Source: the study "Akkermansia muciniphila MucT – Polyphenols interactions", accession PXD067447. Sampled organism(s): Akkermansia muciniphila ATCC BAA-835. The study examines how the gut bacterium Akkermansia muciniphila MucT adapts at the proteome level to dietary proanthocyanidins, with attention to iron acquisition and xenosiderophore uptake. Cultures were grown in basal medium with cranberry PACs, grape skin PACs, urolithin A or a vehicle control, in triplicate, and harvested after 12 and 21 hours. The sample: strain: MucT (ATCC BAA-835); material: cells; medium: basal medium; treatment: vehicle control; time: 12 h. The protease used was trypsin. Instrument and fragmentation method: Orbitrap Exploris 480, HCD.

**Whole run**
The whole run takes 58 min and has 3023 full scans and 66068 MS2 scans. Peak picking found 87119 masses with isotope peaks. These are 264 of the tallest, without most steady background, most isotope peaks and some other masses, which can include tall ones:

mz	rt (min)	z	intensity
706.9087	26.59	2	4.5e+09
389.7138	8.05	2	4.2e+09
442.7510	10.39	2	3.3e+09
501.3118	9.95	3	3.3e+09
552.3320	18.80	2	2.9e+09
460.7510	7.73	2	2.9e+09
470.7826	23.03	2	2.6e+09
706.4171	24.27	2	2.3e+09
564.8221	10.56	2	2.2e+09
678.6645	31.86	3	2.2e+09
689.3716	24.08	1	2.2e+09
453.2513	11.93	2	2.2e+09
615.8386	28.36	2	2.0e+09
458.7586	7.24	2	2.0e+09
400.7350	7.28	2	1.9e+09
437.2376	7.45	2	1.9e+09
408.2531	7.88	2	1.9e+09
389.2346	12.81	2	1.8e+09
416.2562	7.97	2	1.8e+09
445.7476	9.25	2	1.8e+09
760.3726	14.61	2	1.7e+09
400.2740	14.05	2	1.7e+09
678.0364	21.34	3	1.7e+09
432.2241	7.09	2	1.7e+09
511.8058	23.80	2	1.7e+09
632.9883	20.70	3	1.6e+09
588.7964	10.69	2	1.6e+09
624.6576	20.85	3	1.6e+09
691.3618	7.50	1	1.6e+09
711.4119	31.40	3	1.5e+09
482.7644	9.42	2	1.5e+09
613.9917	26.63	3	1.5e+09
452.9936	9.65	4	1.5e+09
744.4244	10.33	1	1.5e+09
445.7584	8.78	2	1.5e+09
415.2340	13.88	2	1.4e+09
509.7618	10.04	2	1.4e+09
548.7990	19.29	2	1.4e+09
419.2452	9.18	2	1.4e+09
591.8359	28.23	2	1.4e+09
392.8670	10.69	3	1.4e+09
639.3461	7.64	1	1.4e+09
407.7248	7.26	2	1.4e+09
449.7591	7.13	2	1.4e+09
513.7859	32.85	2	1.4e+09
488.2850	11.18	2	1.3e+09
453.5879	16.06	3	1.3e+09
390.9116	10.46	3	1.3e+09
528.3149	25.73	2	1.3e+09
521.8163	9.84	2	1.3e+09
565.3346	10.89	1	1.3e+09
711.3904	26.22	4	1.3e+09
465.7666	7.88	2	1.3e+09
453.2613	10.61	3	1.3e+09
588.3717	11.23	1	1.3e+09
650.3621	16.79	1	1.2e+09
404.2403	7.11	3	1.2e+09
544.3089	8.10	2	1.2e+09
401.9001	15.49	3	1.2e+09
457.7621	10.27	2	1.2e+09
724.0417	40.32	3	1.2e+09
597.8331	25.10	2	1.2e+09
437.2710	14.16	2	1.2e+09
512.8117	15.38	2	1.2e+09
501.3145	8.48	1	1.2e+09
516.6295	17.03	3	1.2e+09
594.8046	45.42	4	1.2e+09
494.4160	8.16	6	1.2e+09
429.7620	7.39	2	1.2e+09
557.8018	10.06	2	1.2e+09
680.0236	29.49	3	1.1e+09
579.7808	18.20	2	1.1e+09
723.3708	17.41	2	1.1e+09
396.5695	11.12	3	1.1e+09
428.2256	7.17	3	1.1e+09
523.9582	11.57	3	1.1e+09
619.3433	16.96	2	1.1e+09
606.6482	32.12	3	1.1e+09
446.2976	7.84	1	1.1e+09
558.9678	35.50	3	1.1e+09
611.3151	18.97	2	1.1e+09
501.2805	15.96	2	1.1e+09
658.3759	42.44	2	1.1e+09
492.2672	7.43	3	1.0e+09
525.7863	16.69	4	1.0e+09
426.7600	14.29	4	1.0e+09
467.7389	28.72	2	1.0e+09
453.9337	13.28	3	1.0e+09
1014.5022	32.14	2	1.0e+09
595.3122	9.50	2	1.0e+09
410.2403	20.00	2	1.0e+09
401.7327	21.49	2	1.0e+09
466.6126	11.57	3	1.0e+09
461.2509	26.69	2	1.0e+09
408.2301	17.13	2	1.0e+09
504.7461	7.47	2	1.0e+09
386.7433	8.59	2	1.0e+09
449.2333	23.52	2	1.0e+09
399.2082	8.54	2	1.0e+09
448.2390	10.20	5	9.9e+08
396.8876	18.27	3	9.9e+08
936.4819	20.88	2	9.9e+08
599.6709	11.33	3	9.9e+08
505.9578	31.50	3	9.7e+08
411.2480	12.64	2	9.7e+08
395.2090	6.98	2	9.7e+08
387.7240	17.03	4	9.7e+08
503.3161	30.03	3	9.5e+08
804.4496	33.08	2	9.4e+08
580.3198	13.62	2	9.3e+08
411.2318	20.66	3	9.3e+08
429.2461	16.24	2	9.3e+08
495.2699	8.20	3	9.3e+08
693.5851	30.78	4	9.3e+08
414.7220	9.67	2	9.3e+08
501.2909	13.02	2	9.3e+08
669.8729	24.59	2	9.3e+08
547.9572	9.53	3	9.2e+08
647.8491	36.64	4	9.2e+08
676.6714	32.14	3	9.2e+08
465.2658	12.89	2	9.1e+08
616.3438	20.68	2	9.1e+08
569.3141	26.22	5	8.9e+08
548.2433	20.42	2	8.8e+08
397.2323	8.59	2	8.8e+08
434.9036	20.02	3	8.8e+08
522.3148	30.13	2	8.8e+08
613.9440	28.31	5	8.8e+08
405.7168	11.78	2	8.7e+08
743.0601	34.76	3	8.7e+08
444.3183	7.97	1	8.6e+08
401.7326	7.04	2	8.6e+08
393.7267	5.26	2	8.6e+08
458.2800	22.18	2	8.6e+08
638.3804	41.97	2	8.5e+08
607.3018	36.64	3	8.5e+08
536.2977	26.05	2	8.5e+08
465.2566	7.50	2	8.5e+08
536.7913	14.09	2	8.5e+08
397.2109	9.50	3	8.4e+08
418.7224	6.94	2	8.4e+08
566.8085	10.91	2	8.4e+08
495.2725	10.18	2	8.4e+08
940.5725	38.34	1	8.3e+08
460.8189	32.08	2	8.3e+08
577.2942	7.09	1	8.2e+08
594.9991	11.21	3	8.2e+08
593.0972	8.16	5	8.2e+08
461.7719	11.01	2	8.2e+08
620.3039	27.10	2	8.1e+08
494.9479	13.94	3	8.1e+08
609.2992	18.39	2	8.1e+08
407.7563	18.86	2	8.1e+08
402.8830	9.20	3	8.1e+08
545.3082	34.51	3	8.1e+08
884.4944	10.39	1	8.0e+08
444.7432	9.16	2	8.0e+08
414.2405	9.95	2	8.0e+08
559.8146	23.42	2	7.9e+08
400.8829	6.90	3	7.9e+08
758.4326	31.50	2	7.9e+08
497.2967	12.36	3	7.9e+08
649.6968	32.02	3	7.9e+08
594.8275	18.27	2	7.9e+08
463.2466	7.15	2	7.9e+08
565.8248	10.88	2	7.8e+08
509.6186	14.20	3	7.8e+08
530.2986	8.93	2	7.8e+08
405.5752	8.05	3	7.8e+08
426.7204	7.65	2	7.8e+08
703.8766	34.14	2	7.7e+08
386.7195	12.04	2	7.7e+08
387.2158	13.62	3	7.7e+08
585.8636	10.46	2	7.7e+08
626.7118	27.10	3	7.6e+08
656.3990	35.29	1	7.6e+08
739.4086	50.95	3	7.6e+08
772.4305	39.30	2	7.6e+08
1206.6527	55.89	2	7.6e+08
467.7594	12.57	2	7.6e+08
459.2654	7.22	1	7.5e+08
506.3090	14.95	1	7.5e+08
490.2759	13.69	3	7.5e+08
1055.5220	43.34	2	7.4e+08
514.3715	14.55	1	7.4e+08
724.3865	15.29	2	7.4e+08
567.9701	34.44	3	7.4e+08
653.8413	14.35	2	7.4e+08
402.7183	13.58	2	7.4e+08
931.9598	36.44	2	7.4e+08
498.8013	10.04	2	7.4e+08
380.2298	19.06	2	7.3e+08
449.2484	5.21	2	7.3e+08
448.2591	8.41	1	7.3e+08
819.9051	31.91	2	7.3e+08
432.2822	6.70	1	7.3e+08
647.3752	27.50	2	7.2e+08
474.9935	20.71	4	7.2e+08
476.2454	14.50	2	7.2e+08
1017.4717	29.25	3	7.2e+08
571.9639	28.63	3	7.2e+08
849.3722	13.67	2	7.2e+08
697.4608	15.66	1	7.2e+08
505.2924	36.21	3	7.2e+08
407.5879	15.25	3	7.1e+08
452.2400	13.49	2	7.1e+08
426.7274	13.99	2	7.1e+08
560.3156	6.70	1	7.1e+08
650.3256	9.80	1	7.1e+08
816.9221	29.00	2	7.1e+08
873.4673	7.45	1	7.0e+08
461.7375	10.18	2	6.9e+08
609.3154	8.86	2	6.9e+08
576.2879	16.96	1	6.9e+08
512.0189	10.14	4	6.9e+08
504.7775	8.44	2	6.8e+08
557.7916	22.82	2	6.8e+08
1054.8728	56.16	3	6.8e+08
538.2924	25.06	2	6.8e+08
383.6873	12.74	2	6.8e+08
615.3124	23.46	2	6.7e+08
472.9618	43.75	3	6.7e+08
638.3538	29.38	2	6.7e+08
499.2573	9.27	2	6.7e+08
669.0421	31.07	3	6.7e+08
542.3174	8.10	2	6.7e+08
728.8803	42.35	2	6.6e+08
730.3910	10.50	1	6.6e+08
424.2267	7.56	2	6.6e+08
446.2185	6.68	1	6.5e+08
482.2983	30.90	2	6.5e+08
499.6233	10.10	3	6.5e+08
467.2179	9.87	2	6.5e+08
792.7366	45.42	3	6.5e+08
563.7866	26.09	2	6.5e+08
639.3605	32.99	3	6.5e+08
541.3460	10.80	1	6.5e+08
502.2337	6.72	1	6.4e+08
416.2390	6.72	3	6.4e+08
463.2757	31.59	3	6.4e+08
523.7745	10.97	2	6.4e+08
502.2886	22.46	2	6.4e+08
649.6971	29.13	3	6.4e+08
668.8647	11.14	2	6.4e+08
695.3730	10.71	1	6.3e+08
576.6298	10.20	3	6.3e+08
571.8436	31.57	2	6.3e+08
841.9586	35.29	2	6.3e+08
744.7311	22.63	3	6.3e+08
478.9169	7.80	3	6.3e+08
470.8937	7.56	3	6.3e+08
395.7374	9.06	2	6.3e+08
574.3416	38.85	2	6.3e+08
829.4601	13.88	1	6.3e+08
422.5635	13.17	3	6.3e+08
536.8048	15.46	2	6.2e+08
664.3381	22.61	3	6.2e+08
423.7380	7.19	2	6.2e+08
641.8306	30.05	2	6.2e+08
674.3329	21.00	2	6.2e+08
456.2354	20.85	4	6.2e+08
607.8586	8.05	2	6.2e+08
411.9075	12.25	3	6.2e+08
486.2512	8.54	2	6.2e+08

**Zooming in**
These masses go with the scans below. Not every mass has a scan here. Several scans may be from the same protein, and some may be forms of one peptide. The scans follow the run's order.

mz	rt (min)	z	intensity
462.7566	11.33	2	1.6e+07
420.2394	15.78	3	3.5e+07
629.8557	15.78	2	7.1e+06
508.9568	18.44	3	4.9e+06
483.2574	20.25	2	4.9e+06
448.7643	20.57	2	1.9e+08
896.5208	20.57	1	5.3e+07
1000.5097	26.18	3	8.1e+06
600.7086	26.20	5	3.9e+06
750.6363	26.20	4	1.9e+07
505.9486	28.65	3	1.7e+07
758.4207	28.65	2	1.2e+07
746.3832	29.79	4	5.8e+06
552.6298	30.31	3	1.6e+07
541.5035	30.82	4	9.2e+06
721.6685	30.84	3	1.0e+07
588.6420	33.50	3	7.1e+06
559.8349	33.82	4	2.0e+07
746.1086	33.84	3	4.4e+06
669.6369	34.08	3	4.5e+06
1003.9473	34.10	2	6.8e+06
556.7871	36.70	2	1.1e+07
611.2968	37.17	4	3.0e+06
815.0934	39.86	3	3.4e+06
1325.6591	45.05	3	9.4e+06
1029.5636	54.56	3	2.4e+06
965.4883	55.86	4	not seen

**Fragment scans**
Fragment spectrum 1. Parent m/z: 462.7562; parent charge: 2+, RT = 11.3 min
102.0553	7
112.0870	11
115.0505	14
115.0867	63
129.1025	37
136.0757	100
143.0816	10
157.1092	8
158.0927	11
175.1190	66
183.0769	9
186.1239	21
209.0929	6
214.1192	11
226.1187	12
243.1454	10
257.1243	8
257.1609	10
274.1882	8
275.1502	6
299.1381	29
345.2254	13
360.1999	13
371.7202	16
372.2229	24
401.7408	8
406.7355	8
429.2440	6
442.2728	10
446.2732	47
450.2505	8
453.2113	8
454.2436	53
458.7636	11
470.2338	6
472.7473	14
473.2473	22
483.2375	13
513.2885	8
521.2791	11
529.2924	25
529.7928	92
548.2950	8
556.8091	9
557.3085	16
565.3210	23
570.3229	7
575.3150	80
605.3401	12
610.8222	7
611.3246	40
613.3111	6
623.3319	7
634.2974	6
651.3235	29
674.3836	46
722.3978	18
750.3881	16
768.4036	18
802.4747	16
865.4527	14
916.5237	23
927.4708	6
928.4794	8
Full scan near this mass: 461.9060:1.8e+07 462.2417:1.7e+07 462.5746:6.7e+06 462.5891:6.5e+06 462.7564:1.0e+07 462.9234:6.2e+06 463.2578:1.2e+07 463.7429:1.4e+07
Match: RYYPAVR 0.99
Source protein: Glycosyl transferase family 9 (Amuc_0755, B2UQ56)
Fragment matches: 112.0870 Imm-R-NH3 | 136.0757 Imm-Y | 157.1092 y1-H2O+ | 158.0927 y1-NH3+ | 175.1190 y1+ | 257.1609 y2-NH3+ | 274.1882 y2+ | 345.2254 y3+ | 442.2728 y4+ | 454.2436 prec-NH3++ | 483.2375 b3+ | 605.3401 y5+ | 623.3319 a5+ | 634.2974 b5-NH3+ | 651.3235 b5+ | 722.3978 a6+ | 750.3881 b6+ | 768.4036 y6+

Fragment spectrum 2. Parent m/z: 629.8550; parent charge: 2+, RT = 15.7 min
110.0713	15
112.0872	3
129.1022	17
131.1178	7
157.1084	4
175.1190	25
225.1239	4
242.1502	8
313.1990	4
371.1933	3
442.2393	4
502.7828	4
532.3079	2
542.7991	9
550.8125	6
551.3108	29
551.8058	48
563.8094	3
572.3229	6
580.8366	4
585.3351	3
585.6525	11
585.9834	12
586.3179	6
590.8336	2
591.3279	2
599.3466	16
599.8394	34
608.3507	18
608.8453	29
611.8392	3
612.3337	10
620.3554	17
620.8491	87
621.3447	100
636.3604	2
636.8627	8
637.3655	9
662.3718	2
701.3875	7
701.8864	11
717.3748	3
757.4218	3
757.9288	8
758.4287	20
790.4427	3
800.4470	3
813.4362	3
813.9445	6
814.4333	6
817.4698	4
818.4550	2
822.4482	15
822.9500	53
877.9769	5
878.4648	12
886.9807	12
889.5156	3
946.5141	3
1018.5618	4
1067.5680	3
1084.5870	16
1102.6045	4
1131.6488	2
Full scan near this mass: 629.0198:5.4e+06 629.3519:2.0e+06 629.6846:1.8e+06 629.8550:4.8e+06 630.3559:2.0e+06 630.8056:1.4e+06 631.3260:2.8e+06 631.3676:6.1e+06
Match: VGREPFRLER 0.90
Source protein: Glycosyl transferase family 9 (Amuc_0755, B2UQ56)
Fragment matches: 112.0872 Imm-R-NH3 | 129.1022 a2+ | 157.1084 y1-H2O+ | 175.1190 y1+ | 313.1990 b3+ | 442.2393 b4+ | 542.7991 b9++ | 551.8058 y8++ | 620.8491 prec-H2O++ | 621.3447 prec-NH3++ | 800.4470 y6-NH3+ | 817.4698 y6+ | 946.5141 y7+ | 1067.5680 b9-NH3+ | 1084.5870 b9+ | 1102.6045 y8+

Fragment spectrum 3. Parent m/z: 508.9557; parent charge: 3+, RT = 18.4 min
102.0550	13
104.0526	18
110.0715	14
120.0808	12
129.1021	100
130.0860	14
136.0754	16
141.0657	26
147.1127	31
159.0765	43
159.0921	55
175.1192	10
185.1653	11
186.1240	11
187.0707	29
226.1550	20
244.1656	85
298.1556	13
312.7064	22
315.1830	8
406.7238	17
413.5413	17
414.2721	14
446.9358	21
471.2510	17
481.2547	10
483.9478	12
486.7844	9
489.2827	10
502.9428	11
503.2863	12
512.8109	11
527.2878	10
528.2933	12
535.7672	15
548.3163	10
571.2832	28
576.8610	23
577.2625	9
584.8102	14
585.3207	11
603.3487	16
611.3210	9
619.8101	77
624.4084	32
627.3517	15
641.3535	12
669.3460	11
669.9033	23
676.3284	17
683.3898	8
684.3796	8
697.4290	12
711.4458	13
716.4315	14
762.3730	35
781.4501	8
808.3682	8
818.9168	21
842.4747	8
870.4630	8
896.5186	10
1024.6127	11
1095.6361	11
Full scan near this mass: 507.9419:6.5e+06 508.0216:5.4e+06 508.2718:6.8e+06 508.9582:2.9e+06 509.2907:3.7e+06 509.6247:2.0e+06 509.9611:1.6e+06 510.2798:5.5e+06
Match: GEWKKGQSPLGLPK 0.99
Source protein: Small basic protein (Amuc_0243, B2UMD7)
Fragment matches: 102.0550 Imm-E | 129.1021 y1-H2O+ | 130.0860 y1-NH3+ | 147.1127 y1+ | 159.0765 a2+ | 159.0921 Imm-W | 187.0707 b2+ | 226.1550 y2-H2O+ | 244.1656 y2+ | 312.7064 y6++ | 414.2721 y4+ | 446.9358 y12+++ | 503.2863 prec-NH3+++ | 512.8109 y10++ | 576.8610 y11++ | 584.8102 b11++ | 611.3210 b5-H2O+ | 624.4084 y6+ | 641.3535 b12++ | 669.3460 b6-NH3+ | 669.9033 y12++ | 711.4458 y7+ | 896.5186 y9+ | 1024.6127 y10+

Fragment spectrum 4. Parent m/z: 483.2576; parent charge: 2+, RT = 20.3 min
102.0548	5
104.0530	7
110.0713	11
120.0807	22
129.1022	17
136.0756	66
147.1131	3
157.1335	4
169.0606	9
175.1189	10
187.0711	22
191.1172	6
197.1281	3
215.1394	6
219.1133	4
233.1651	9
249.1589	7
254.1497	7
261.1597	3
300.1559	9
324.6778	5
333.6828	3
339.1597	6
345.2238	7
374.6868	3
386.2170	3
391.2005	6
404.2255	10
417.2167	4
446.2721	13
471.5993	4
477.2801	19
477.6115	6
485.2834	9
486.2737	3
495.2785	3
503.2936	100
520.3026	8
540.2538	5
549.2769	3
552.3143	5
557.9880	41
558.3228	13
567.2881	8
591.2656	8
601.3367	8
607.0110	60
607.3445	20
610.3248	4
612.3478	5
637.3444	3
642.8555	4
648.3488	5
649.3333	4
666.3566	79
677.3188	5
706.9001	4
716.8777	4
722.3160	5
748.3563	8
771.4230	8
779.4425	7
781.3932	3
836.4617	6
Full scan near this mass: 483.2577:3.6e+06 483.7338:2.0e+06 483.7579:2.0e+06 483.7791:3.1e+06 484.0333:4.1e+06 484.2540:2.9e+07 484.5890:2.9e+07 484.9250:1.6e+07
Match: EGLYGTARV 0.99
Source protein: Probable nicotinate-nucleotide adenylyltransferase (nadD, B2UNB7)
Fragment matches: 102.0548 a1+ | 136.0756 Imm-Y | 169.0606 b2-H2O+ | 187.0711 b2+ | 300.1559 b3+ | 324.6778 y6-H2O++ | 333.6828 y6++ | 345.2238 y3+ | 386.2170 int GTAR | 391.2005 int GLYG | 446.2721 y4+ | 485.2834 y5-H2O+ | 503.2936 y5+ | 648.3488 y6-H2O+ | 649.3333 y6-NH3+ | 666.3566 y6+ | 779.4425 y7+ | 836.4617 y8+

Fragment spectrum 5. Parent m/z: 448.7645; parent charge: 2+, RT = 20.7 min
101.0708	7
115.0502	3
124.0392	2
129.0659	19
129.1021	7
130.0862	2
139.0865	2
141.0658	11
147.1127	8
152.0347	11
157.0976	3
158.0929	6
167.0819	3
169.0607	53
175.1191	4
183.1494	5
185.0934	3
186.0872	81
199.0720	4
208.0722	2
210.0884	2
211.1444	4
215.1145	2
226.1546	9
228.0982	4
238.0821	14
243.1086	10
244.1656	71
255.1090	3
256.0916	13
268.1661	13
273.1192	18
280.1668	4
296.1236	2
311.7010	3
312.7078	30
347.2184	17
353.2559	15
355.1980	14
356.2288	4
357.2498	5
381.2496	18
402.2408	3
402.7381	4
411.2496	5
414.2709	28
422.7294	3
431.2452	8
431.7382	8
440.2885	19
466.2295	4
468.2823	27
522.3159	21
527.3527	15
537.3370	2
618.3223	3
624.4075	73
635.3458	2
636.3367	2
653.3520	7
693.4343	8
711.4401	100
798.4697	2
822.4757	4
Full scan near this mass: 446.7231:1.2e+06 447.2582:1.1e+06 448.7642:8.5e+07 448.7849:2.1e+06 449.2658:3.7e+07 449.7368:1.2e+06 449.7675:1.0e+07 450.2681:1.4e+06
Against scan 3, this peptide measures about 628.33 Da lighter. Shared peaks include that scan's y1+, y2+, y4+, y6+, y6++ and y7+.
Match: GQSPLGLPK 0.99
Source protein: Small basic protein (Amuc_0243, B2UMD7)
Fragment matches: 101.0708 Imm-Q | 129.1021 y1-H2O+ | 130.0862 y1-NH3+ | 147.1127 y1+ | 157.0976 int SP-CO | 158.0929 a2+ | 167.0819 int SP-H2O | 169.0607 b2-NH3+ | 183.1494 int PL-CO | 185.0934 int SP | 186.0872 b2+ | 211.1444 int PL | 226.1546 y2-H2O+ | 244.1656 y2+ | 255.1090 b3-H2O+ | 256.0916 b3-NH3+ | 268.1661 int PLG | 273.1192 b3+ | 312.7078 y6++ | 347.2184 y7-H2O++ | 355.1980 int SPLG | 357.2498 y3+ | 381.2496 int PLGL | 411.2496 y8-H2O++ | 414.2709 y4+ | 466.2295 b5-NH3+ | 527.3527 y5+ | 624.4075 y6+ | 635.3458 b7-H2O+ | 636.3367 b7-NH3+ | 693.4343 y7-H2O+ | 711.4401 y7+ | 822.4757 y8-NH3+

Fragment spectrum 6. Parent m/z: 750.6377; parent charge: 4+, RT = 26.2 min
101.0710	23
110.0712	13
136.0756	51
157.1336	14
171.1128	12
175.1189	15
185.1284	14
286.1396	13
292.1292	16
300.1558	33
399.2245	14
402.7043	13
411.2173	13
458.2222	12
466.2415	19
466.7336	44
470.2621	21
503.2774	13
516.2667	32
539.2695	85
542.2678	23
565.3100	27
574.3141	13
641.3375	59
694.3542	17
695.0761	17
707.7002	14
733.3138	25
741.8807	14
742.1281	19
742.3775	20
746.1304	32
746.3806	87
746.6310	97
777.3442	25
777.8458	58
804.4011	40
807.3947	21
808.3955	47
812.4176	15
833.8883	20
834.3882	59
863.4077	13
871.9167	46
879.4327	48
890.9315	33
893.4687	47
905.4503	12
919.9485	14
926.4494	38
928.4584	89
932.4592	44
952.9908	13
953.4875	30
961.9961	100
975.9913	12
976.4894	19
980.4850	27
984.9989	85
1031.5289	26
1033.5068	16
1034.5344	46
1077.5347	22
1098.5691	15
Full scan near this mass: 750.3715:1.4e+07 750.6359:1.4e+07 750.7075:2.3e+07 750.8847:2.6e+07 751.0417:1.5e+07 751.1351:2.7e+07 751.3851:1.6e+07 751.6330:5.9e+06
Match: QRQEVYQVLLEQRDHPTANEVYQR 0.99
Source protein: Ferric uptake regulator, Fur family (Amuc_0486, B2UNV4)
Fragment matches: 101.0710 a1+ | 110.0712 Imm-H | 136.0756 Imm-Y | 175.1189 y1+ | 292.1292 int YQ | 402.7043 b6++ | 458.2222 b7-NH3++ | 466.2415 y3+ | 466.7336 b7++ | 516.2667 b8++ | 539.2695 y9++ | 542.2678 b4+ | 565.3100 y4+ | 641.3375 b5+ | 694.3542 y5+ | 707.7002 b17+++ | 746.1304 prec-H2O++++ | 746.3806 prec-NH3++++ | 746.6310 prec-NH3++++ iso1 | 804.4011 b6+ | 807.3947 y13++ | 808.3955 y6+ | 863.4077 y14-NH3++ | 871.9167 y14++ | 879.4327 y7+ | 893.4687 b14++ | 919.9485 y15-NH3++ | 928.4584 y15++ | 932.4592 b7+ | 952.9908 b15-H2O++ | 953.4875 b15-NH3++ | 961.9961 b15++ | 975.9913 y16-H2O++ | 976.4894 y16-NH3++ | 980.4850 y8+ | 984.9989 y16++ | 1031.5289 b8+ | 1034.5344 y17++ | 1077.5347 y9+ | 1098.5691 y18++
Probably co-isolated: LADVAIIGTQDDYHYAPCRK (3+, m/z 750.37): 185.1284 b2+ | 300.1558 b3+ | 399.2245 b4+ | 470.2621 b5+ | 503.2774 y4+ | 574.3141 y5+

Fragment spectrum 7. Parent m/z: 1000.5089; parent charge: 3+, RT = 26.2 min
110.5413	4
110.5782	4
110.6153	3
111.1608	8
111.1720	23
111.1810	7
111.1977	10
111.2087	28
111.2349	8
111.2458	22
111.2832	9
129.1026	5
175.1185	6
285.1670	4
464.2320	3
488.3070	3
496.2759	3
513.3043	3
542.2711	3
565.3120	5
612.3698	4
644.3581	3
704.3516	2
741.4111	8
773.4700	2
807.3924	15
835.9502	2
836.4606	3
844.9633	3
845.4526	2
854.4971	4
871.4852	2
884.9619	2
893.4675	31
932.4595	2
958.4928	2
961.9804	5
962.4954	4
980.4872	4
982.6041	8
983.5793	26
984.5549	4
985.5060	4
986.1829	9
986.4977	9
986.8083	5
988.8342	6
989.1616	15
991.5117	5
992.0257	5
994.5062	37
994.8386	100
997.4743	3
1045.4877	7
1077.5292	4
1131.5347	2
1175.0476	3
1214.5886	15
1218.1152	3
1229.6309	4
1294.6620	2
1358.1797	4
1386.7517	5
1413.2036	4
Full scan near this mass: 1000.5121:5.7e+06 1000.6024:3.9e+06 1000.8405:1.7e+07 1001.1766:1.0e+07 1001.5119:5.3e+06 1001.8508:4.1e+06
The same neutral mass as scan 6, at another charge and at about the same time. The peaks in common include scan 6's b7+, b14++, b15++, y1+, y4+, y8+, y9+ and y13++.
Match: QRQEVYQVLLEQRDHPTANEVYQR 0.90
Source protein: Ferric uptake regulator, Fur family (Amuc_0486, B2UNV4)
Fragment matches: 175.1185 y1+ | 285.1670 b2+ | 542.2711 b4+ | 565.3120 y4+ | 807.3924 y13++ | 835.9502 b13++ | 884.9619 b14-NH3++ | 893.4675 b14++ | 932.4595 b7+ | 961.9804 b15++ | 980.4872 y8+ | 994.5062 prec-H2O+++ | 994.8386 prec-NH3+++ | 1077.5292 y9+ | 1214.5886 y10+ | 1218.1152 b20++ | 1229.6309 y20++ | 1358.1797 y22++ | 1386.7517 b11+ | 1413.2036 b23++

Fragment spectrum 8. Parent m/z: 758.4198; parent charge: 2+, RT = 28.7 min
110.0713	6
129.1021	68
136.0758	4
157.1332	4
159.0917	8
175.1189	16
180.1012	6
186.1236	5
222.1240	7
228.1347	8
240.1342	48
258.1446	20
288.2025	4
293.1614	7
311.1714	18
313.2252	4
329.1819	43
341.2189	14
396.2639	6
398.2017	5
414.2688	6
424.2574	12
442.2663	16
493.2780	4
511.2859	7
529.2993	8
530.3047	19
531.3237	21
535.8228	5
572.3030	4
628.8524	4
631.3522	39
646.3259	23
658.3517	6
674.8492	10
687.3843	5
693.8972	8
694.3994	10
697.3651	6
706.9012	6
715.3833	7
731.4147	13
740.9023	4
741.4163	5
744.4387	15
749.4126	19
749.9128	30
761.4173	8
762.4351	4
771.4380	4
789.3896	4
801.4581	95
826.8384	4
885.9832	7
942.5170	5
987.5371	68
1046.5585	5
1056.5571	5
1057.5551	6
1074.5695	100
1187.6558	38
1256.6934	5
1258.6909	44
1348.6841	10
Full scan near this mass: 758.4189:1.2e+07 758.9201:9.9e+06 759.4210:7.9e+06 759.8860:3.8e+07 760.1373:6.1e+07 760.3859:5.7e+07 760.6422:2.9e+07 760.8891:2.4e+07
Match: EKALSWGITGANLR 0.99
Source protein: NADH-quinone oxidoreductase subunit D (nuoD, B2ULZ0)
Fragment matches: 159.0917 Imm-W | 175.1189 y1+ | 228.1347 int NL | 240.1342 b2-H2O+ | 258.1446 b2+ | 288.2025 y2+ | 311.1714 b3-H2O+ | 313.2252 int KAL | 329.1819 b3+ | 414.2688 a4+ | 424.2574 b4-H2O+ | 442.2663 b4+ | 511.2859 b5-H2O+ | 529.2993 b5+ | 530.3047 y5+ | 631.3522 y6+ | 687.3843 a6+ | 693.8972 y13++ | 694.3994 y13++ iso1 | 697.3651 b6-H2O+ | 715.3833 b6+ | 744.4387 y7+ | 749.4126 prec-H2O++ | 749.9128 prec-H2O++ iso1 | 801.4581 y8+ | 987.5371 y9+ | 1056.5571 y10-H2O+ | 1057.5551 y10-H2O+ iso1 | 1074.5695 y10+ | 1187.6558 y11+ | 1258.6909 y12+

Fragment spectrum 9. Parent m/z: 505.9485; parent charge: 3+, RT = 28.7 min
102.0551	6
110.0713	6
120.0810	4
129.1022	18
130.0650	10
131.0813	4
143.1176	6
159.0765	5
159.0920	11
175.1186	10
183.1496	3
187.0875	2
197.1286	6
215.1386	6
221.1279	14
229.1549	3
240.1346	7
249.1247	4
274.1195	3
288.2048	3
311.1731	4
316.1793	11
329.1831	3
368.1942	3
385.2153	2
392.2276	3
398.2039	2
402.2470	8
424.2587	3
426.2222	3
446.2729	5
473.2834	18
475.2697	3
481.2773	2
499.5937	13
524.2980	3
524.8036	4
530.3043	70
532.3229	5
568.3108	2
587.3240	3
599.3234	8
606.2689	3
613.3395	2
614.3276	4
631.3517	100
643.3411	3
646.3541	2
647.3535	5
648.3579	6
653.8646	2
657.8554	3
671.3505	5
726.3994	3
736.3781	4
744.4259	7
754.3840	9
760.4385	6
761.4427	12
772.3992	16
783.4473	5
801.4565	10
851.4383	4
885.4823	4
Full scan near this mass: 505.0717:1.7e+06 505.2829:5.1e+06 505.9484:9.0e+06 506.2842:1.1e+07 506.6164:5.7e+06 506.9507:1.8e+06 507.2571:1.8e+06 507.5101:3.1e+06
The same neutral mass as scan 8, in a different charge state and at about the same time. The peaks in common include that scan's b3+, y1+, y2+, y5+, y6+ and y8+.
Match: EKALSWGITGANLR 0.99
Source protein: NADH-quinone oxidoreductase subunit D (nuoD, B2ULZ0)
Fragment matches: 102.0551 a1+ | 131.0813 int TG-CO | 159.0765 int TG | 159.0920 Imm-W | 175.1186 y1+ | 197.1286 int IT-H2O | 215.1386 int IT | 240.1346 b2-H2O+ | 274.1195 int SW | 288.2048 y2+ | 311.1731 b3-H2O+ | 316.1793 y6++ | 329.1831 b3+ | 385.2153 y3-NH3+ | 392.2276 y8-H2O++ | 402.2470 y3+ | 424.2587 b4-H2O+ | 473.2834 y4+ | 530.3043 y5+ | 613.3395 y6-H2O+ | 614.3276 y6-NH3+ | 631.3517 y6+ | 754.3840 b7-H2O+ | 772.3992 b7+ | 783.4473 y8-H2O+ | 801.4565 y8+ | 885.4823 b8+

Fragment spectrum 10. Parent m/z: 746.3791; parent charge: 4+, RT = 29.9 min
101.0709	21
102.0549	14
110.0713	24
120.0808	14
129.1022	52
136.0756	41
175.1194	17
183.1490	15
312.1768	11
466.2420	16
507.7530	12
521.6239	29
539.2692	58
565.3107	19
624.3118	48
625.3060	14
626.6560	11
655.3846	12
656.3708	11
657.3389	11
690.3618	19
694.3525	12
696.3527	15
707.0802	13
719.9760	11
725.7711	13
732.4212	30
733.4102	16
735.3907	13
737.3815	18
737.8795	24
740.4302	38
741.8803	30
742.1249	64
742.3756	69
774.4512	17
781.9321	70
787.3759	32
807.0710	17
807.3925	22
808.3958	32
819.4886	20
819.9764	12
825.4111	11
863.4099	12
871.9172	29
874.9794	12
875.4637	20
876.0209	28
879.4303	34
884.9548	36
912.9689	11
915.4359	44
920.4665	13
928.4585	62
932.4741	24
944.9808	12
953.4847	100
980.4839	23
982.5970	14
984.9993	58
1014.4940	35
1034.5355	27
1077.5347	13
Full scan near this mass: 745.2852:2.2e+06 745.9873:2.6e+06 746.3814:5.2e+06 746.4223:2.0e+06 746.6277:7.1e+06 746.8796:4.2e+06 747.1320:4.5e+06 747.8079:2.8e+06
Relative to scan 7, the neutral mass is about 17.02 Da lighter. Recurring here: scan 7's y1+, y4+, y8+, y9+ and y13++. Shifted by that mass, divided by the ion's charge: scan 7's b7+ to 915.4359, b14++ to 884.9548, b15++ to 953.4847.
Match: [Gln->pyro-Glu]-QRQEVYQVLLEQRDHPTANEVYQR 0.99
Source protein: Ferric uptake regulator, Fur family (Amuc_0486, B2UNV4)
Fragment matches: 101.0709 Imm-Q | 102.0549 Imm-E | 110.0713 Imm-H | 136.0756 Imm-Y | 175.1194 y1+ | 466.2420 y3+ | 507.7530 b8++ | 539.2692 y9++ | 565.3107 y4+ | 624.3118 b5+ | 694.3525 y5+ | 741.8803 prec-H2O++++ | 742.1249 prec-NH3++++ | 742.3756 prec-NH3++++ iso1 | 787.3759 b6+ | 807.3925 y13++ | 808.3958 y6+ | 863.4099 y14-NH3++ | 871.9172 y14++ | 879.4303 y7+ | 884.9548 b14++ | 915.4359 b7+ | 928.4585 y15++ | 953.4847 b15++ | 980.4839 y8+ | 984.9993 y16++ | 1014.4940 b8+ | 1034.5355 y17++ | 1077.5347 y9+

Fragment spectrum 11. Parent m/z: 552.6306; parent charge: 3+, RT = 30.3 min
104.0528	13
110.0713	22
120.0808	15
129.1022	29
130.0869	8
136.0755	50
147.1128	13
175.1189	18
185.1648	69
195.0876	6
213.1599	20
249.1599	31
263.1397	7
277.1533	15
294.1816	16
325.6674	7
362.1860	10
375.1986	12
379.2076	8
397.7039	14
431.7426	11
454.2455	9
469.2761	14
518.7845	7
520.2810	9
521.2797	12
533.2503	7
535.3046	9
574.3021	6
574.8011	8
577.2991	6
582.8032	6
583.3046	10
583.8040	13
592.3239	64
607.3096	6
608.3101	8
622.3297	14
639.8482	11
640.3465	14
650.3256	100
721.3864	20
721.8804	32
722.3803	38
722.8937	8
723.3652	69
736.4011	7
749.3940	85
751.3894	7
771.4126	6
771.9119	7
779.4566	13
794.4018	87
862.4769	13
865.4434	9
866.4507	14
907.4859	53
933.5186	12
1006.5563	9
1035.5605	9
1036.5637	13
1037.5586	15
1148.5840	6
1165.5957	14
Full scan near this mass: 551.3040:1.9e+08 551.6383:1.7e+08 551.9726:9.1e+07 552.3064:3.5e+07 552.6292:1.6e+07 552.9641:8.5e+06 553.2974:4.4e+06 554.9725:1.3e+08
Match: HGALGDVVLAMGTMKR 0.99
Source protein: Glycosyl transferase family 9 (Amuc_0755, B2UQ56)
Fragment matches: 104.0528 Imm-M | 110.0713 Imm-H | 175.1189 y1+ | 185.1648 int VL-CO | 195.0876 b2+ | 213.1599 int VL | 325.6674 b7++ | 362.1860 y6++ | 375.1986 b8++ | 379.2076 b4+ | 397.7039 y7++ | 431.7426 b9++ | 454.2455 y8++ | 533.2503 b6-H2O+ | 535.3046 y4+ | 592.3239 y5+ | 622.3297 a7+ | 650.3256 b7+ | 723.3652 y6+ | 749.3940 b8+ | 751.3894 y15-NH3++ | 794.4018 y7+ | 862.4769 b9+ | 907.4859 y8+ | 933.5186 b10+ | 1006.5563 y9+

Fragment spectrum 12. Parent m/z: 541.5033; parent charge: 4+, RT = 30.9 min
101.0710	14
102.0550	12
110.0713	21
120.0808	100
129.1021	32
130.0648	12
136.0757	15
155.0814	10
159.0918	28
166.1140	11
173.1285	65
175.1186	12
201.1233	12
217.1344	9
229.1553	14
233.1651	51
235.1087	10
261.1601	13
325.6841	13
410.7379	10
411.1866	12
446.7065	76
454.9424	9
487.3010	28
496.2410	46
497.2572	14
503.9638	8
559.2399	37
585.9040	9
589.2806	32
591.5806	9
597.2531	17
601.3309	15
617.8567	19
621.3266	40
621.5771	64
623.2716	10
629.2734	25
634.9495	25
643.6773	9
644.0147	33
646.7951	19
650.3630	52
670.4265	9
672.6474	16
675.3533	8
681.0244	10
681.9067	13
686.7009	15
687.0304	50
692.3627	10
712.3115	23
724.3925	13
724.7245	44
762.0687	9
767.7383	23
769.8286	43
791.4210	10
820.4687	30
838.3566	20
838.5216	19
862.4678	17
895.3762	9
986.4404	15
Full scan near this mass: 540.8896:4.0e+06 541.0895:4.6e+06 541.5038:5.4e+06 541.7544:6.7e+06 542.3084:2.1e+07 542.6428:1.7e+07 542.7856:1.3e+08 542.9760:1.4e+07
Match: FLLNHDMDWVACNSGERR 0.99
Source protein: Glycosyl transferase family 9 (Amuc_0755, B2UQ56)
Fragment matches: 102.0550 Imm-E | 110.0713 Imm-H | 120.0808 Imm-F | 159.0918 Imm-W | 166.1140 y2++ | 175.1186 y1+ | 233.1651 a2+ | 261.1601 b2+ | 411.1866 y7++ | 446.7065 y8++ | 496.2410 y9++ | 559.2399 y14+++ | 589.2806 y10++ | 597.2531 y15+++ | 634.9495 y16+++ | 646.7951 y11++ | 672.6474 y17+++ | 712.3115 y12++ | 769.8286 y13++ | 838.3566 y14++ | 895.3762 y15++ | 986.4404 b8+
Probably co-isolated: DFKTSLLGIYSKPR (3+, m/z 542.31): 487.3010 y4+ | 650.3630 y5+ | 692.3627 b6+ | 820.4687 y7+ | 862.4678 b8+

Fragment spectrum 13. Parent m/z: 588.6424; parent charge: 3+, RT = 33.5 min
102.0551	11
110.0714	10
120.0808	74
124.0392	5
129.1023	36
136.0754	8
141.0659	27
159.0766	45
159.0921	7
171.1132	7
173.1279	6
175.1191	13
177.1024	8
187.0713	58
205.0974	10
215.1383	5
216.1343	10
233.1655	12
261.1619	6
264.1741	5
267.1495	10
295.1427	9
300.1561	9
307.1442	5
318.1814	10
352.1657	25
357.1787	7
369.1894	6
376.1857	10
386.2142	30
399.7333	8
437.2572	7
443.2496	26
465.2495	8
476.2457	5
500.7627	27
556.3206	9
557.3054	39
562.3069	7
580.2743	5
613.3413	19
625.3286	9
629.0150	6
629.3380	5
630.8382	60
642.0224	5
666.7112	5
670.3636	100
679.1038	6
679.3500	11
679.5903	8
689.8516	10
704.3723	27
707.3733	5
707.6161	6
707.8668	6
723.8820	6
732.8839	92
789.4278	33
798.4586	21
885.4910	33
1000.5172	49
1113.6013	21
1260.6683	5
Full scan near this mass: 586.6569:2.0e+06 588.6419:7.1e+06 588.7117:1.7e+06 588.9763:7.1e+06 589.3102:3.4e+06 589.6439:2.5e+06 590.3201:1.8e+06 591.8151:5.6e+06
Match: GELGFFLDSKGGGLPNR 0.99
Source protein: NADH-quinone oxidoreductase subunit D (nuoD, B2ULZ0)
Fragment matches: 102.0551 Imm-E | 120.0808 Imm-F | 159.0766 a2+ | 171.1132 int LG | 175.1191 y1+ | 177.1024 int GF-CO | 187.0713 b2+ | 205.0974 int GF | 216.1343 int SK | 233.1655 int FL-CO | 261.1619 int FL | 267.1495 int FF-CO | 295.1427 int FF | 300.1561 b3+ | 318.1814 int LGF | 352.1657 int GFF | 357.1787 b4+ | 369.1894 y3-NH3+ | 376.1857 int FLD | 386.2142 y3+ | 399.7333 y8++ | 443.2496 y9++ | 465.2495 int LGFF | 500.7627 y10++ | 556.3206 y5+ | 557.3054 y11++ | 613.3413 y6+ | 630.8382 y12++ | 670.3636 y7+ | 689.8516 b14++ | 704.3723 y13++ | 723.8820 y14-H2O++ | 732.8839 y14++ | 789.4278 y15++ | 798.4586 y8+ | 885.4910 y9+ | 1000.5172 y10+ | 1113.6013 y11+ | 1260.6683 y12+

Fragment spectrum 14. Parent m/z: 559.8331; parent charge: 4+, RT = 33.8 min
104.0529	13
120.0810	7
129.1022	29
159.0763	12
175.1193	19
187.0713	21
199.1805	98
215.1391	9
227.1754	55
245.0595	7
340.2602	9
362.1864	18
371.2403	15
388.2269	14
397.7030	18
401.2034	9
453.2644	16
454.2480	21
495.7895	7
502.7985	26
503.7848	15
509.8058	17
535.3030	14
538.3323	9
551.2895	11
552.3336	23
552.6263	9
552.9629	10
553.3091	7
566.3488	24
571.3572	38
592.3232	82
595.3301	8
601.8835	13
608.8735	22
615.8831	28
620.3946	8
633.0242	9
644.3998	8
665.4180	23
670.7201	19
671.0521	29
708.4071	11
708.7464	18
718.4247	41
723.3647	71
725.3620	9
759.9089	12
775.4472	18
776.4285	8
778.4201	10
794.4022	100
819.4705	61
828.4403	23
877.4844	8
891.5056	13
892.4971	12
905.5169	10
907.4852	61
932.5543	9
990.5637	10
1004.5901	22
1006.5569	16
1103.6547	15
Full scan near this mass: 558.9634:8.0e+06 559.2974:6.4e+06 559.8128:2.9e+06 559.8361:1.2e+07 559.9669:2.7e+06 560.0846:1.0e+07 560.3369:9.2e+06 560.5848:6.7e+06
Relative to scan 11, the neutral mass is about 580.43 Da heavier. Shared peaks include that scan's y5+, y6+, y6++, y7+, y7++, y8+, y8++ and y9+. Moved by the same mass, divided by the ion's charge: that scan's b7++ to 615.8831 (b12++ here), b8++ to 665.4180 (b13++ here).
Match: ILIIKHGALGDVVLAMGTMKR 0.99
Source protein: Glycosyl transferase family 9 (Amuc_0755, B2UQ56)
Fragment matches: 104.0529 Imm-M | 159.0763 int GT | 175.1193 y1+ | 199.1805 a2+ | 227.1754 b2+ | 340.2602 b3+ | 362.1864 y6++ | 397.7030 y7++ | 454.2480 y8++ | 503.7848 y9++ | 535.3030 y4+ | 552.6263 y16+++ | 552.9629 y16+++ iso1 | 553.3091 y10++ | 566.3488 b11++ | 592.3232 y5+ | 595.3301 y17+++ | 615.8831 b12++ | 633.0242 y18+++ | 665.4180 b13++ | 670.7201 y19+++ | 671.0521 y19+++ iso1 | 708.4071 y20+++ | 708.7464 y20+++ iso1 | 723.3647 y6+ | 759.9089 y15++ | 794.4022 y7+ | 828.4403 y16++ | 892.4971 y17++ | 907.4852 y8+ | 1006.5569 y9+
Probably co-isolated: GEITFSLPVR (2+, m/z 559.82): 187.0713 b2+ | 371.2403 y3+ | 401.2034 b4+ | 571.3572 y5+ | 718.4247 y6+ | 819.4705 y7+ | 932.5543 y8+

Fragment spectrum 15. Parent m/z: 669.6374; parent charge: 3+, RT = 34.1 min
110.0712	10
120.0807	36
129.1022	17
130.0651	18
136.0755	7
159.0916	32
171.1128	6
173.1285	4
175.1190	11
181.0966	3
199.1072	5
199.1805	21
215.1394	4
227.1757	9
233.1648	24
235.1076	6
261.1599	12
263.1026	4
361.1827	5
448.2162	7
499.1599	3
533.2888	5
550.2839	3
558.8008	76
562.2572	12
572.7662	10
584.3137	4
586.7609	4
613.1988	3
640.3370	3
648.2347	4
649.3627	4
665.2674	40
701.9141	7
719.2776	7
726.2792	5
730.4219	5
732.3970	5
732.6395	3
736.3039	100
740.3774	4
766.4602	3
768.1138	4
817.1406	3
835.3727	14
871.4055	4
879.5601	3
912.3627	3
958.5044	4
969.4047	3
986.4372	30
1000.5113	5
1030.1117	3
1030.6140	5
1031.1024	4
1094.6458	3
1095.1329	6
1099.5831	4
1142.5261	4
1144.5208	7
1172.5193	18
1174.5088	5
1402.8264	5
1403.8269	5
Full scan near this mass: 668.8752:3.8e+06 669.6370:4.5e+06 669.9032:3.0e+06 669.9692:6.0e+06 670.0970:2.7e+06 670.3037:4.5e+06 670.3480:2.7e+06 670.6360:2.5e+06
Relative to scan 12, the neutral mass is about 156.09 Da lighter. Shared peaks include scan 12's b2+, b8+ and y1+.
Match: FLLNHDMDWVACNSGER 0.99
Source protein: Glycosyl transferase family 9 (Amuc_0755, B2UQ56)
Fragment matches: 110.0712 Imm-H | 120.0807 Imm-F | 159.0916 Imm-W | 171.1128 int VA | 175.1190 y1+ | 181.0966 y3++ | 199.1805 int LL-CO | 227.1757 int LL | 233.1648 a2+ | 261.1599 b2+ | 361.1827 y3+ | 448.2162 y4+ | 499.1599 int HDMD | 562.2572 y5+ | 586.7609 b9++ | 648.2347 y6-NH3+ | 665.2674 y6+ | 719.2776 y7-NH3+ | 736.3039 y7+ | 740.3774 b6+ | 835.3727 y8+ | 871.4055 b7+ | 969.4047 b8-NH3+ | 986.4372 b8+ | 1144.5208 a9+ | 1172.5193 b9+

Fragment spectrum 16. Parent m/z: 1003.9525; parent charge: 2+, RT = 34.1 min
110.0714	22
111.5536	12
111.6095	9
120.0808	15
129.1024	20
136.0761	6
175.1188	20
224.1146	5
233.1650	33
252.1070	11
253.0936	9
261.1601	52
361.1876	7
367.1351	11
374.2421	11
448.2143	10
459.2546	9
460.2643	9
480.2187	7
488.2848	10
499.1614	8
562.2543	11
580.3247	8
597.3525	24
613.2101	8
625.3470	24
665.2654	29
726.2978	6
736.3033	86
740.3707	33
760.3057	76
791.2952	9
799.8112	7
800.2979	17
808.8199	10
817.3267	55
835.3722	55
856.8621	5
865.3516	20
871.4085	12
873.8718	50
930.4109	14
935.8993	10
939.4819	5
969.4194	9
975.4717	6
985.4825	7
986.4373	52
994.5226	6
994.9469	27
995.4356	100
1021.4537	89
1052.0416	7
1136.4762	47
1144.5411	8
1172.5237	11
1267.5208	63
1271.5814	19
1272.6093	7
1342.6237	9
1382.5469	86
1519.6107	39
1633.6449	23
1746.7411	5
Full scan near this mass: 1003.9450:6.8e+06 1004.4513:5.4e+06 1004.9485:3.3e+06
Same neutral mass as scan 15, in a different charge state and at about the same time. Recurring here: that scan's b9+, y1+, y3+, y4+, y5+, y6+, y7+ and y8+.
Match: FLLNHDMDWVACNSGER 0.99
Source protein: Glycosyl transferase family 9 (Amuc_0755, B2UQ56)
Fragment matches: 110.0714 Imm-H | 120.0808 Imm-F | 175.1188 y1+ | 224.1146 int NH-CO | 233.1650 a2+ | 252.1070 int NH | 253.0936 int HD | 261.1601 b2+ | 361.1876 y3+ | 367.1351 int NHD | 374.2421 b3+ | 448.2143 y4+ | 480.2187 int LNHD | 488.2848 b4+ | 499.1614 int HDMD | 562.2543 y5+ | 597.3525 a5+ | 625.3470 b5+ | 665.2654 y6+ | 736.3033 y7+ | 740.3707 b6+ | 760.3057 y13++ | 808.8199 y14-NH3++ | 817.3267 y14++ | 835.3722 y8+ | 865.3516 y15-NH3++ | 871.4085 b7+ | 873.8718 y15++ | 930.4109 y16++ | 969.4194 b8-NH3+ | 986.4373 b8+ | 994.9469 prec-H2O++ | 995.4356 prec-NH3++ | 1021.4537 y9+ | 1136.4762 y10+ | 1172.5237 b9+ | 1267.5208 y11+ | 1271.5814 b10+ | 1342.6237 b11+ | 1382.5469 y12+ | 1519.6107 y13+ | 1633.6449 y14+ | 1746.7411 y15+

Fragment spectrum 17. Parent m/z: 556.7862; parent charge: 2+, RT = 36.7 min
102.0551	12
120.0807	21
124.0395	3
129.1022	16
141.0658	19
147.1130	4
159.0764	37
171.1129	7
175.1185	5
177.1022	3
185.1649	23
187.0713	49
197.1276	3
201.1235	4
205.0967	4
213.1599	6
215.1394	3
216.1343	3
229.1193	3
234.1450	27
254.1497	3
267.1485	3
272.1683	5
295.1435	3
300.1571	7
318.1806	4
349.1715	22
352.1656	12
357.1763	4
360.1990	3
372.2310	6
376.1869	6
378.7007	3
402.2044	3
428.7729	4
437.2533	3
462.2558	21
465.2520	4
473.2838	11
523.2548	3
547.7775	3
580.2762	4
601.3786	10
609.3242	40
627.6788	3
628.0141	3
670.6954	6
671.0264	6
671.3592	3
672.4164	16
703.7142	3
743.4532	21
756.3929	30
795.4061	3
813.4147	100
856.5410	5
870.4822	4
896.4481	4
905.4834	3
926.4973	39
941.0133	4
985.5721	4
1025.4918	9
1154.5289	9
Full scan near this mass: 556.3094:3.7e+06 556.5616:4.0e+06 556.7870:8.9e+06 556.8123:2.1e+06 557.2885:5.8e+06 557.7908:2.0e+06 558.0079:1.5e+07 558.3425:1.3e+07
Against scan 13, the neutral mass is about 651.35 Da lighter. The peaks in common include that scan's b2+, b3+ and b4+. Shifted by that mass: scan 13's y8+ to 147.1130 (y1+ here), y9+ to 234.1450 (y2+ here), y10+ to 349.1715 (y3+ here), y11+ to 462.2558 (y4+ here), y12+ to 609.3242 (y5+ here).
Match: GELGFFLDSK 0.99
Source protein: NADH-quinone oxidoreductase subunit D (nuoD, B2ULZ0)
Fragment matches: 102.0551 Imm-E | 120.0807 Imm-F | 129.1022 y1-H2O+ | 147.1130 y1+ | 159.0764 a2+ | 171.1129 int LG | 177.1022 int GF-CO | 187.0713 b2+ | 201.1235 int LD-CO | 205.0967 int GF | 216.1343 y2-H2O+ | 229.1193 int LD | 234.1450 y2+ | 267.1485 int FF-CO | 295.1435 int FF | 300.1571 b3+ | 318.1806 int LGF | 349.1715 y3+ | 352.1656 int GFF | 357.1763 b4+ | 376.1869 int FLD | 378.7007 y6++ | 462.2558 y4+ | 465.2520 int LGFF | 523.2548 int FFLD | 547.7775 prec-H2O++ | 609.3242 y5+ | 756.3929 y6+ | 795.4061 y7-H2O+ | 813.4147 y7+ | 926.4973 y8+
Probably co-isolated: IVEAAPREELEEIAAKLNAR (4+, m/z 556.31): 175.1185 y1+ | 213.1599 b2+ | 360.1990 y3+ | 473.2838 y4+ | 601.3786 y5+ | 672.4164 y6+ | 743.4532 y7+ | 856.5410 y8+

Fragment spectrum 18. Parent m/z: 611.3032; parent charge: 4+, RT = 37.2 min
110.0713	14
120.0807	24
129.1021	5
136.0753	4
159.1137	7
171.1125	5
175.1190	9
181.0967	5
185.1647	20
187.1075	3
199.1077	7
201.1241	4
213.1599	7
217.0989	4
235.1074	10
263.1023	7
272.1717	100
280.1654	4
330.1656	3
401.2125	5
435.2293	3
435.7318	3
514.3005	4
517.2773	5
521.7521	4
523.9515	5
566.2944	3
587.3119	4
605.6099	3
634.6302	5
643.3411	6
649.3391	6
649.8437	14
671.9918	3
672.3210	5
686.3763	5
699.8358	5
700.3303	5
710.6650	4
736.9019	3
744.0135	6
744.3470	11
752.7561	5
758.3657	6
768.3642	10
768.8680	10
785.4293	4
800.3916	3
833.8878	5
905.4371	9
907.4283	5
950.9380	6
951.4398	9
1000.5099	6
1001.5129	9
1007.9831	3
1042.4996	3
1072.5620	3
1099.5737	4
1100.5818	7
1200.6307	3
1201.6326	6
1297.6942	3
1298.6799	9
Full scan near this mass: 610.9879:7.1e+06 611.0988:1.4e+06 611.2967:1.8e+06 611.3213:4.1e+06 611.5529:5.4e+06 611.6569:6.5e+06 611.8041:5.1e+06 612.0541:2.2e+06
Match: VLTDLSFMHGEGLHFDELPER 0.98
Source protein: Glycosyl transferase family 9 (Amuc_0755, B2UQ56)
Fragment matches: 110.0713 Imm-H | 120.0807 Imm-F | 175.1190 y1+ | 185.1647 a2+ | 213.1599 b2+ | 330.1656 int LTD | 401.2125 y3+ | 514.3005 y4+ | 521.7521 y8++ | 643.3411 y5+ | 671.9918 y17+++ | 672.3210 y17+++ iso1 | 699.8358 y12++ | 744.0135 y19+++ | 744.3470 y19+++ iso1 | 758.3657 y6+ | 768.3642 y13++ | 768.8680 y13++ iso1 | 833.8878 y14++ | 905.4371 y7+ | 907.4283 y15++ | 950.9380 y16++ | 951.4398 y16++ iso1 | 1042.4996 y8+

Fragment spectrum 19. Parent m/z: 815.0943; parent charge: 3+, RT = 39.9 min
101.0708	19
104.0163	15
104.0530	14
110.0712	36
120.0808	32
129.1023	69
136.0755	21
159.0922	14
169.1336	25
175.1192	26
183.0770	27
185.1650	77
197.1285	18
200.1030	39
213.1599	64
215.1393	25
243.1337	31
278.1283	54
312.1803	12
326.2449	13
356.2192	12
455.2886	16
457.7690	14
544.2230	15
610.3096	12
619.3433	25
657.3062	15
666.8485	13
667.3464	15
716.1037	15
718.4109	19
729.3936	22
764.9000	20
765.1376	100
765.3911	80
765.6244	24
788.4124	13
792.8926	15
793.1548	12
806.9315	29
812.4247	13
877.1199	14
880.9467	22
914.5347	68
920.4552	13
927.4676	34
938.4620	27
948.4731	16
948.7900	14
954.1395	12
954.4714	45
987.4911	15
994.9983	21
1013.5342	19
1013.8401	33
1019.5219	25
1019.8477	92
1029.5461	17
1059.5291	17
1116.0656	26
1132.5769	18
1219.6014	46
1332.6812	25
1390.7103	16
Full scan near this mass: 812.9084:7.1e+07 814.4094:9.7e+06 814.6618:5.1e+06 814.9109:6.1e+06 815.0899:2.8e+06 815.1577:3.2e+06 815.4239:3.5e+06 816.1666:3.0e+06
Match: LVLELDGEEIISCDPVVGHLHR 0.99
Source protein: NADH-quinone oxidoreductase subunit D (nuoD, B2ULZ0)
Fragment matches: 110.0712 Imm-H | 175.1192 y1+ | 185.1650 a2+ | 213.1599 b2+ | 312.1803 y2+ | 326.2449 b3+ | 356.2192 int LEL | 455.2886 b4+ | 457.7690 y8++ | 610.3096 y11++ | 619.3433 y5+ | 666.8485 y12++ | 667.3464 y12++ iso1 | 718.4109 y6+ | 880.9467 y16++ | 914.5347 y8+ | 938.4620 y17++ | 994.9983 y18++ | 1029.5461 y9+ | 1059.5291 y19++ | 1116.0656 y20++ | 1132.5769 y10+ | 1219.6014 y11+ | 1332.6812 y12+

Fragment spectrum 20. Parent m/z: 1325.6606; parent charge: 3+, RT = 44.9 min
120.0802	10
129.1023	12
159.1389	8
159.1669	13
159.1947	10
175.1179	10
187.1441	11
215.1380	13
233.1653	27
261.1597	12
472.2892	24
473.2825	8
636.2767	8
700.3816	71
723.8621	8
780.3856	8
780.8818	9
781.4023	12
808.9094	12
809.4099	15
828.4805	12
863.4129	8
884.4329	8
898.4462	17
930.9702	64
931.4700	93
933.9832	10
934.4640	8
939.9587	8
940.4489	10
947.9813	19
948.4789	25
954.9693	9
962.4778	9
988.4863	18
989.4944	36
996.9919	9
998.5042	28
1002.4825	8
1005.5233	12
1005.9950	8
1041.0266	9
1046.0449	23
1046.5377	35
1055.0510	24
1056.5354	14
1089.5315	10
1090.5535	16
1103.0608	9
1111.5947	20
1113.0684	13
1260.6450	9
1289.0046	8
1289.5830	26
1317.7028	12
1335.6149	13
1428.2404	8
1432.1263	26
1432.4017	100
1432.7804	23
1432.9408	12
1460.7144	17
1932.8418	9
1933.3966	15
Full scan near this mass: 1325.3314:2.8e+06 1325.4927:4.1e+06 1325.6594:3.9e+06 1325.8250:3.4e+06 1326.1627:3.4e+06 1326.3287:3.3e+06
Match: unidentified

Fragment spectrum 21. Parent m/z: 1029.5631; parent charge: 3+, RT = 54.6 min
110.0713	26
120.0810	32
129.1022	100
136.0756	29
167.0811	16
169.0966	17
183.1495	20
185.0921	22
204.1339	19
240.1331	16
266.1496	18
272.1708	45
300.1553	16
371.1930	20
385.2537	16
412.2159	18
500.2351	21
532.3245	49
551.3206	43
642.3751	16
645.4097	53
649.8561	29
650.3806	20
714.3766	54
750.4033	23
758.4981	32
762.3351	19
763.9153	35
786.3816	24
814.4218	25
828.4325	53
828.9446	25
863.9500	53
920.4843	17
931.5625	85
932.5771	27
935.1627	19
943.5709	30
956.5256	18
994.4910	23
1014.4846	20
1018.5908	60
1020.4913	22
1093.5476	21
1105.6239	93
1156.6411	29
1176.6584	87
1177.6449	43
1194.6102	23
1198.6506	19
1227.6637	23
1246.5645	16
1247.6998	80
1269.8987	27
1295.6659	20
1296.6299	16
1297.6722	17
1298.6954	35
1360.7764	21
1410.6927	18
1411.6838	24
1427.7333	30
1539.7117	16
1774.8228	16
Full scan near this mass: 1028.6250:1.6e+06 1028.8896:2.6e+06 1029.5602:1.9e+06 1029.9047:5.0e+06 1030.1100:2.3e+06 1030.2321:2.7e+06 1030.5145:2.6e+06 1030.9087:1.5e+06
Match: GVSSVVIGTRAEAAEVEAIAASSPLAVSFLGK 0.99
Source protein: Glycosyl transferase family 9 (Amuc_0755, B2UQ56)
Fragment matches: 120.0810 Imm-F | 129.1022 a2+ | 167.0811 int SP-H2O | 185.0921 int SP | 204.1339 y2+ | 300.1553 int AEV | 371.1930 int AAEV | 412.2159 b5-H2O+ | 551.3206 y5+ | 642.3751 b7+ | 649.8561 b14++ | 650.3806 y6+ | 714.3766 b15++ | 763.9153 b16++ | 828.4325 b17++ | 863.9500 b18++ | 920.4843 b19++ | 931.5625 y9+ | 1018.5908 y10+ | 1105.6239 y11+ | 1156.6411 b12+ | 1176.6584 y12+ | 1227.6637 b13+ | 1247.6998 y13+ | 1298.6954 b14+ | 1360.7764 y14+ | 1427.7333 b15+

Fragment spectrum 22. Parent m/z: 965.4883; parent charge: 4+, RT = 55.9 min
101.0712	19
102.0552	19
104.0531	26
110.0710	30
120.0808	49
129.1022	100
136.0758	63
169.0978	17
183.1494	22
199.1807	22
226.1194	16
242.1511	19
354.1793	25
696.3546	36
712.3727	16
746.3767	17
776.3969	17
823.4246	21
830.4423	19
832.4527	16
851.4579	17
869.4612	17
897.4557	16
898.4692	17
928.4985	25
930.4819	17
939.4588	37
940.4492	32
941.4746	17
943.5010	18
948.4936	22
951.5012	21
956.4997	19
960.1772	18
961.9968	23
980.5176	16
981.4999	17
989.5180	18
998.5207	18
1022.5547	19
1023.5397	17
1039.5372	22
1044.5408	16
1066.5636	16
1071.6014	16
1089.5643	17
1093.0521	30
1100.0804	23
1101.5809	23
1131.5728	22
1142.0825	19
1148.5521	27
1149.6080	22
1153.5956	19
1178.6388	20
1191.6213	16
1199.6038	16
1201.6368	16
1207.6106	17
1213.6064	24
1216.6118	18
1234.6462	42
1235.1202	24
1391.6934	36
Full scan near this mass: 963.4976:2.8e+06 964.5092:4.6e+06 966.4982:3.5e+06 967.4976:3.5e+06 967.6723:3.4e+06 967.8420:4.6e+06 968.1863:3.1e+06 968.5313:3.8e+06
Match: KVLTDMESLIRQFMTTTMGVNAPAGQVYFAAENPK 0.60
Source protein: NADH-quinone oxidoreductase subunit D (nuoD, B2ULZ0), if the peptide is right
Fragment matches: 101.0712 Imm-Q | 102.0552 Imm-E | 104.0531 Imm-M | 120.0808 Imm-F | 129.1022 y1-H2O+ | 136.0758 Imm-Y | 226.1194 int PAG | 354.1793 int NAPA | 696.3546 y13++ | 776.3969 y7+ | 823.4246 b22+++ | 898.4692 b25+++ | 939.4588 y8+ | 989.5180 b17-H2O++ | 998.5207 b17++ | 1142.0825 b20++ | 1391.6934 y13+

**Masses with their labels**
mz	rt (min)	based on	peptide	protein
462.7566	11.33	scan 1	RYYPAVR	Glycosyl transferase family 9 (B2UQ56)
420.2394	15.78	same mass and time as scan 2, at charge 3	VGREPFRLER	Glycosyl transferase family 9 (B2UQ56)
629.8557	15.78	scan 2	VGREPFRLER	Glycosyl transferase family 9 (B2UQ56)
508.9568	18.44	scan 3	GEWKKGQSPLGLPK	Small basic protein (B2UMD7)
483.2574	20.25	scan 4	EGLYGTARV	nadD
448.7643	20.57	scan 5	GQSPLGLPK	Small basic protein (B2UMD7)
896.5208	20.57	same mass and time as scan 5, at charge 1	GQSPLGLPK	Small basic protein (B2UMD7)
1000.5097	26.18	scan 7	QRQEVYQVLLEQRDHPTANEVYQR	Ferric uptake regulator, Fur family (B2UNV4)
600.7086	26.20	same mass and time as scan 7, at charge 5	QRQEVYQVLLEQRDHPTANEVYQR	Ferric uptake regulator, Fur family (B2UNV4)
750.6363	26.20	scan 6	QRQEVYQVLLEQRDHPTANEVYQR	Ferric uptake regulator, Fur family (B2UNV4)
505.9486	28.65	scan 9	EKALSWGITGANLR	nuoD
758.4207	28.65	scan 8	EKALSWGITGANLR	nuoD
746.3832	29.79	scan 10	[Gln->pyro-Glu]-QRQEVYQVLLEQRDHPTANEVYQR	Ferric uptake regulator, Fur family (B2UNV4)
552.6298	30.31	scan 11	HGALGDVVLAMGTMKR	Glycosyl transferase family 9 (B2UQ56)
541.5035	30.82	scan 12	FLLNHDMDWVACNSGERR	Glycosyl transferase family 9 (B2UQ56)
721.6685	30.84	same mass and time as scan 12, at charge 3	FLLNHDMDWVACNSGERR	Glycosyl transferase family 9 (B2UQ56)
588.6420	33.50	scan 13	GELGFFLDSKGGGLPNR	nuoD
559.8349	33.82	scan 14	ILIIKHGALGDVVLAMGTMKR	Glycosyl transferase family 9 (B2UQ56)
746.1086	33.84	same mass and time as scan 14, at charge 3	ILIIKHGALGDVVLAMGTMKR	Glycosyl transferase family 9 (B2UQ56)
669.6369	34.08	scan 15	FLLNHDMDWVACNSGER	Glycosyl transferase family 9 (B2UQ56)
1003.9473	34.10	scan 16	FLLNHDMDWVACNSGER	Glycosyl transferase family 9 (B2UQ56)
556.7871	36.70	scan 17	GELGFFLDSK	nuoD
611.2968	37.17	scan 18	VLTDLSFMHGEGLHFDELPER	Glycosyl transferase family 9 (B2UQ56)
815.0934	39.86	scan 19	LVLELDGEEIISCDPVVGHLHR	nuoD
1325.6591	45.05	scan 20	unknown	-
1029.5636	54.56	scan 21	GVSSVVIGTRAEAAEVEAIAASSPLAVSFLGK	Glycosyl transferase family 9 (B2UQ56)
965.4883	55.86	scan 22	KVLTDMESLIRQFMTTTMGVNAPAGQVYFAAENPK (uncertain)	nuoD, if the peptide is right

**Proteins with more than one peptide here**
- Scans 1, 2, 11, 12, 14, 15, 16, 18 and 21: 8 peptides of Glycosyl transferase family 9 (Amuc_0755, B2UQ56). These scans cover residues 6-26, 98-122, 135-165 and 198-229 of its 324 residues.
- Scans 3 and 5: 2 peptides of Small basic protein (Amuc_0243, B2UMD7). These scans cover residues 33-46 of its 51 residues.
- Scans 8, 9, 13, 17 and 19: 4 peptides of NADH-quinone oxidoreductase subunit D (nuoD, B2ULZ0). These scans cover residues 48-69, 232-245 and 356-372 of its 414 residues. Scan 22 may belong here too.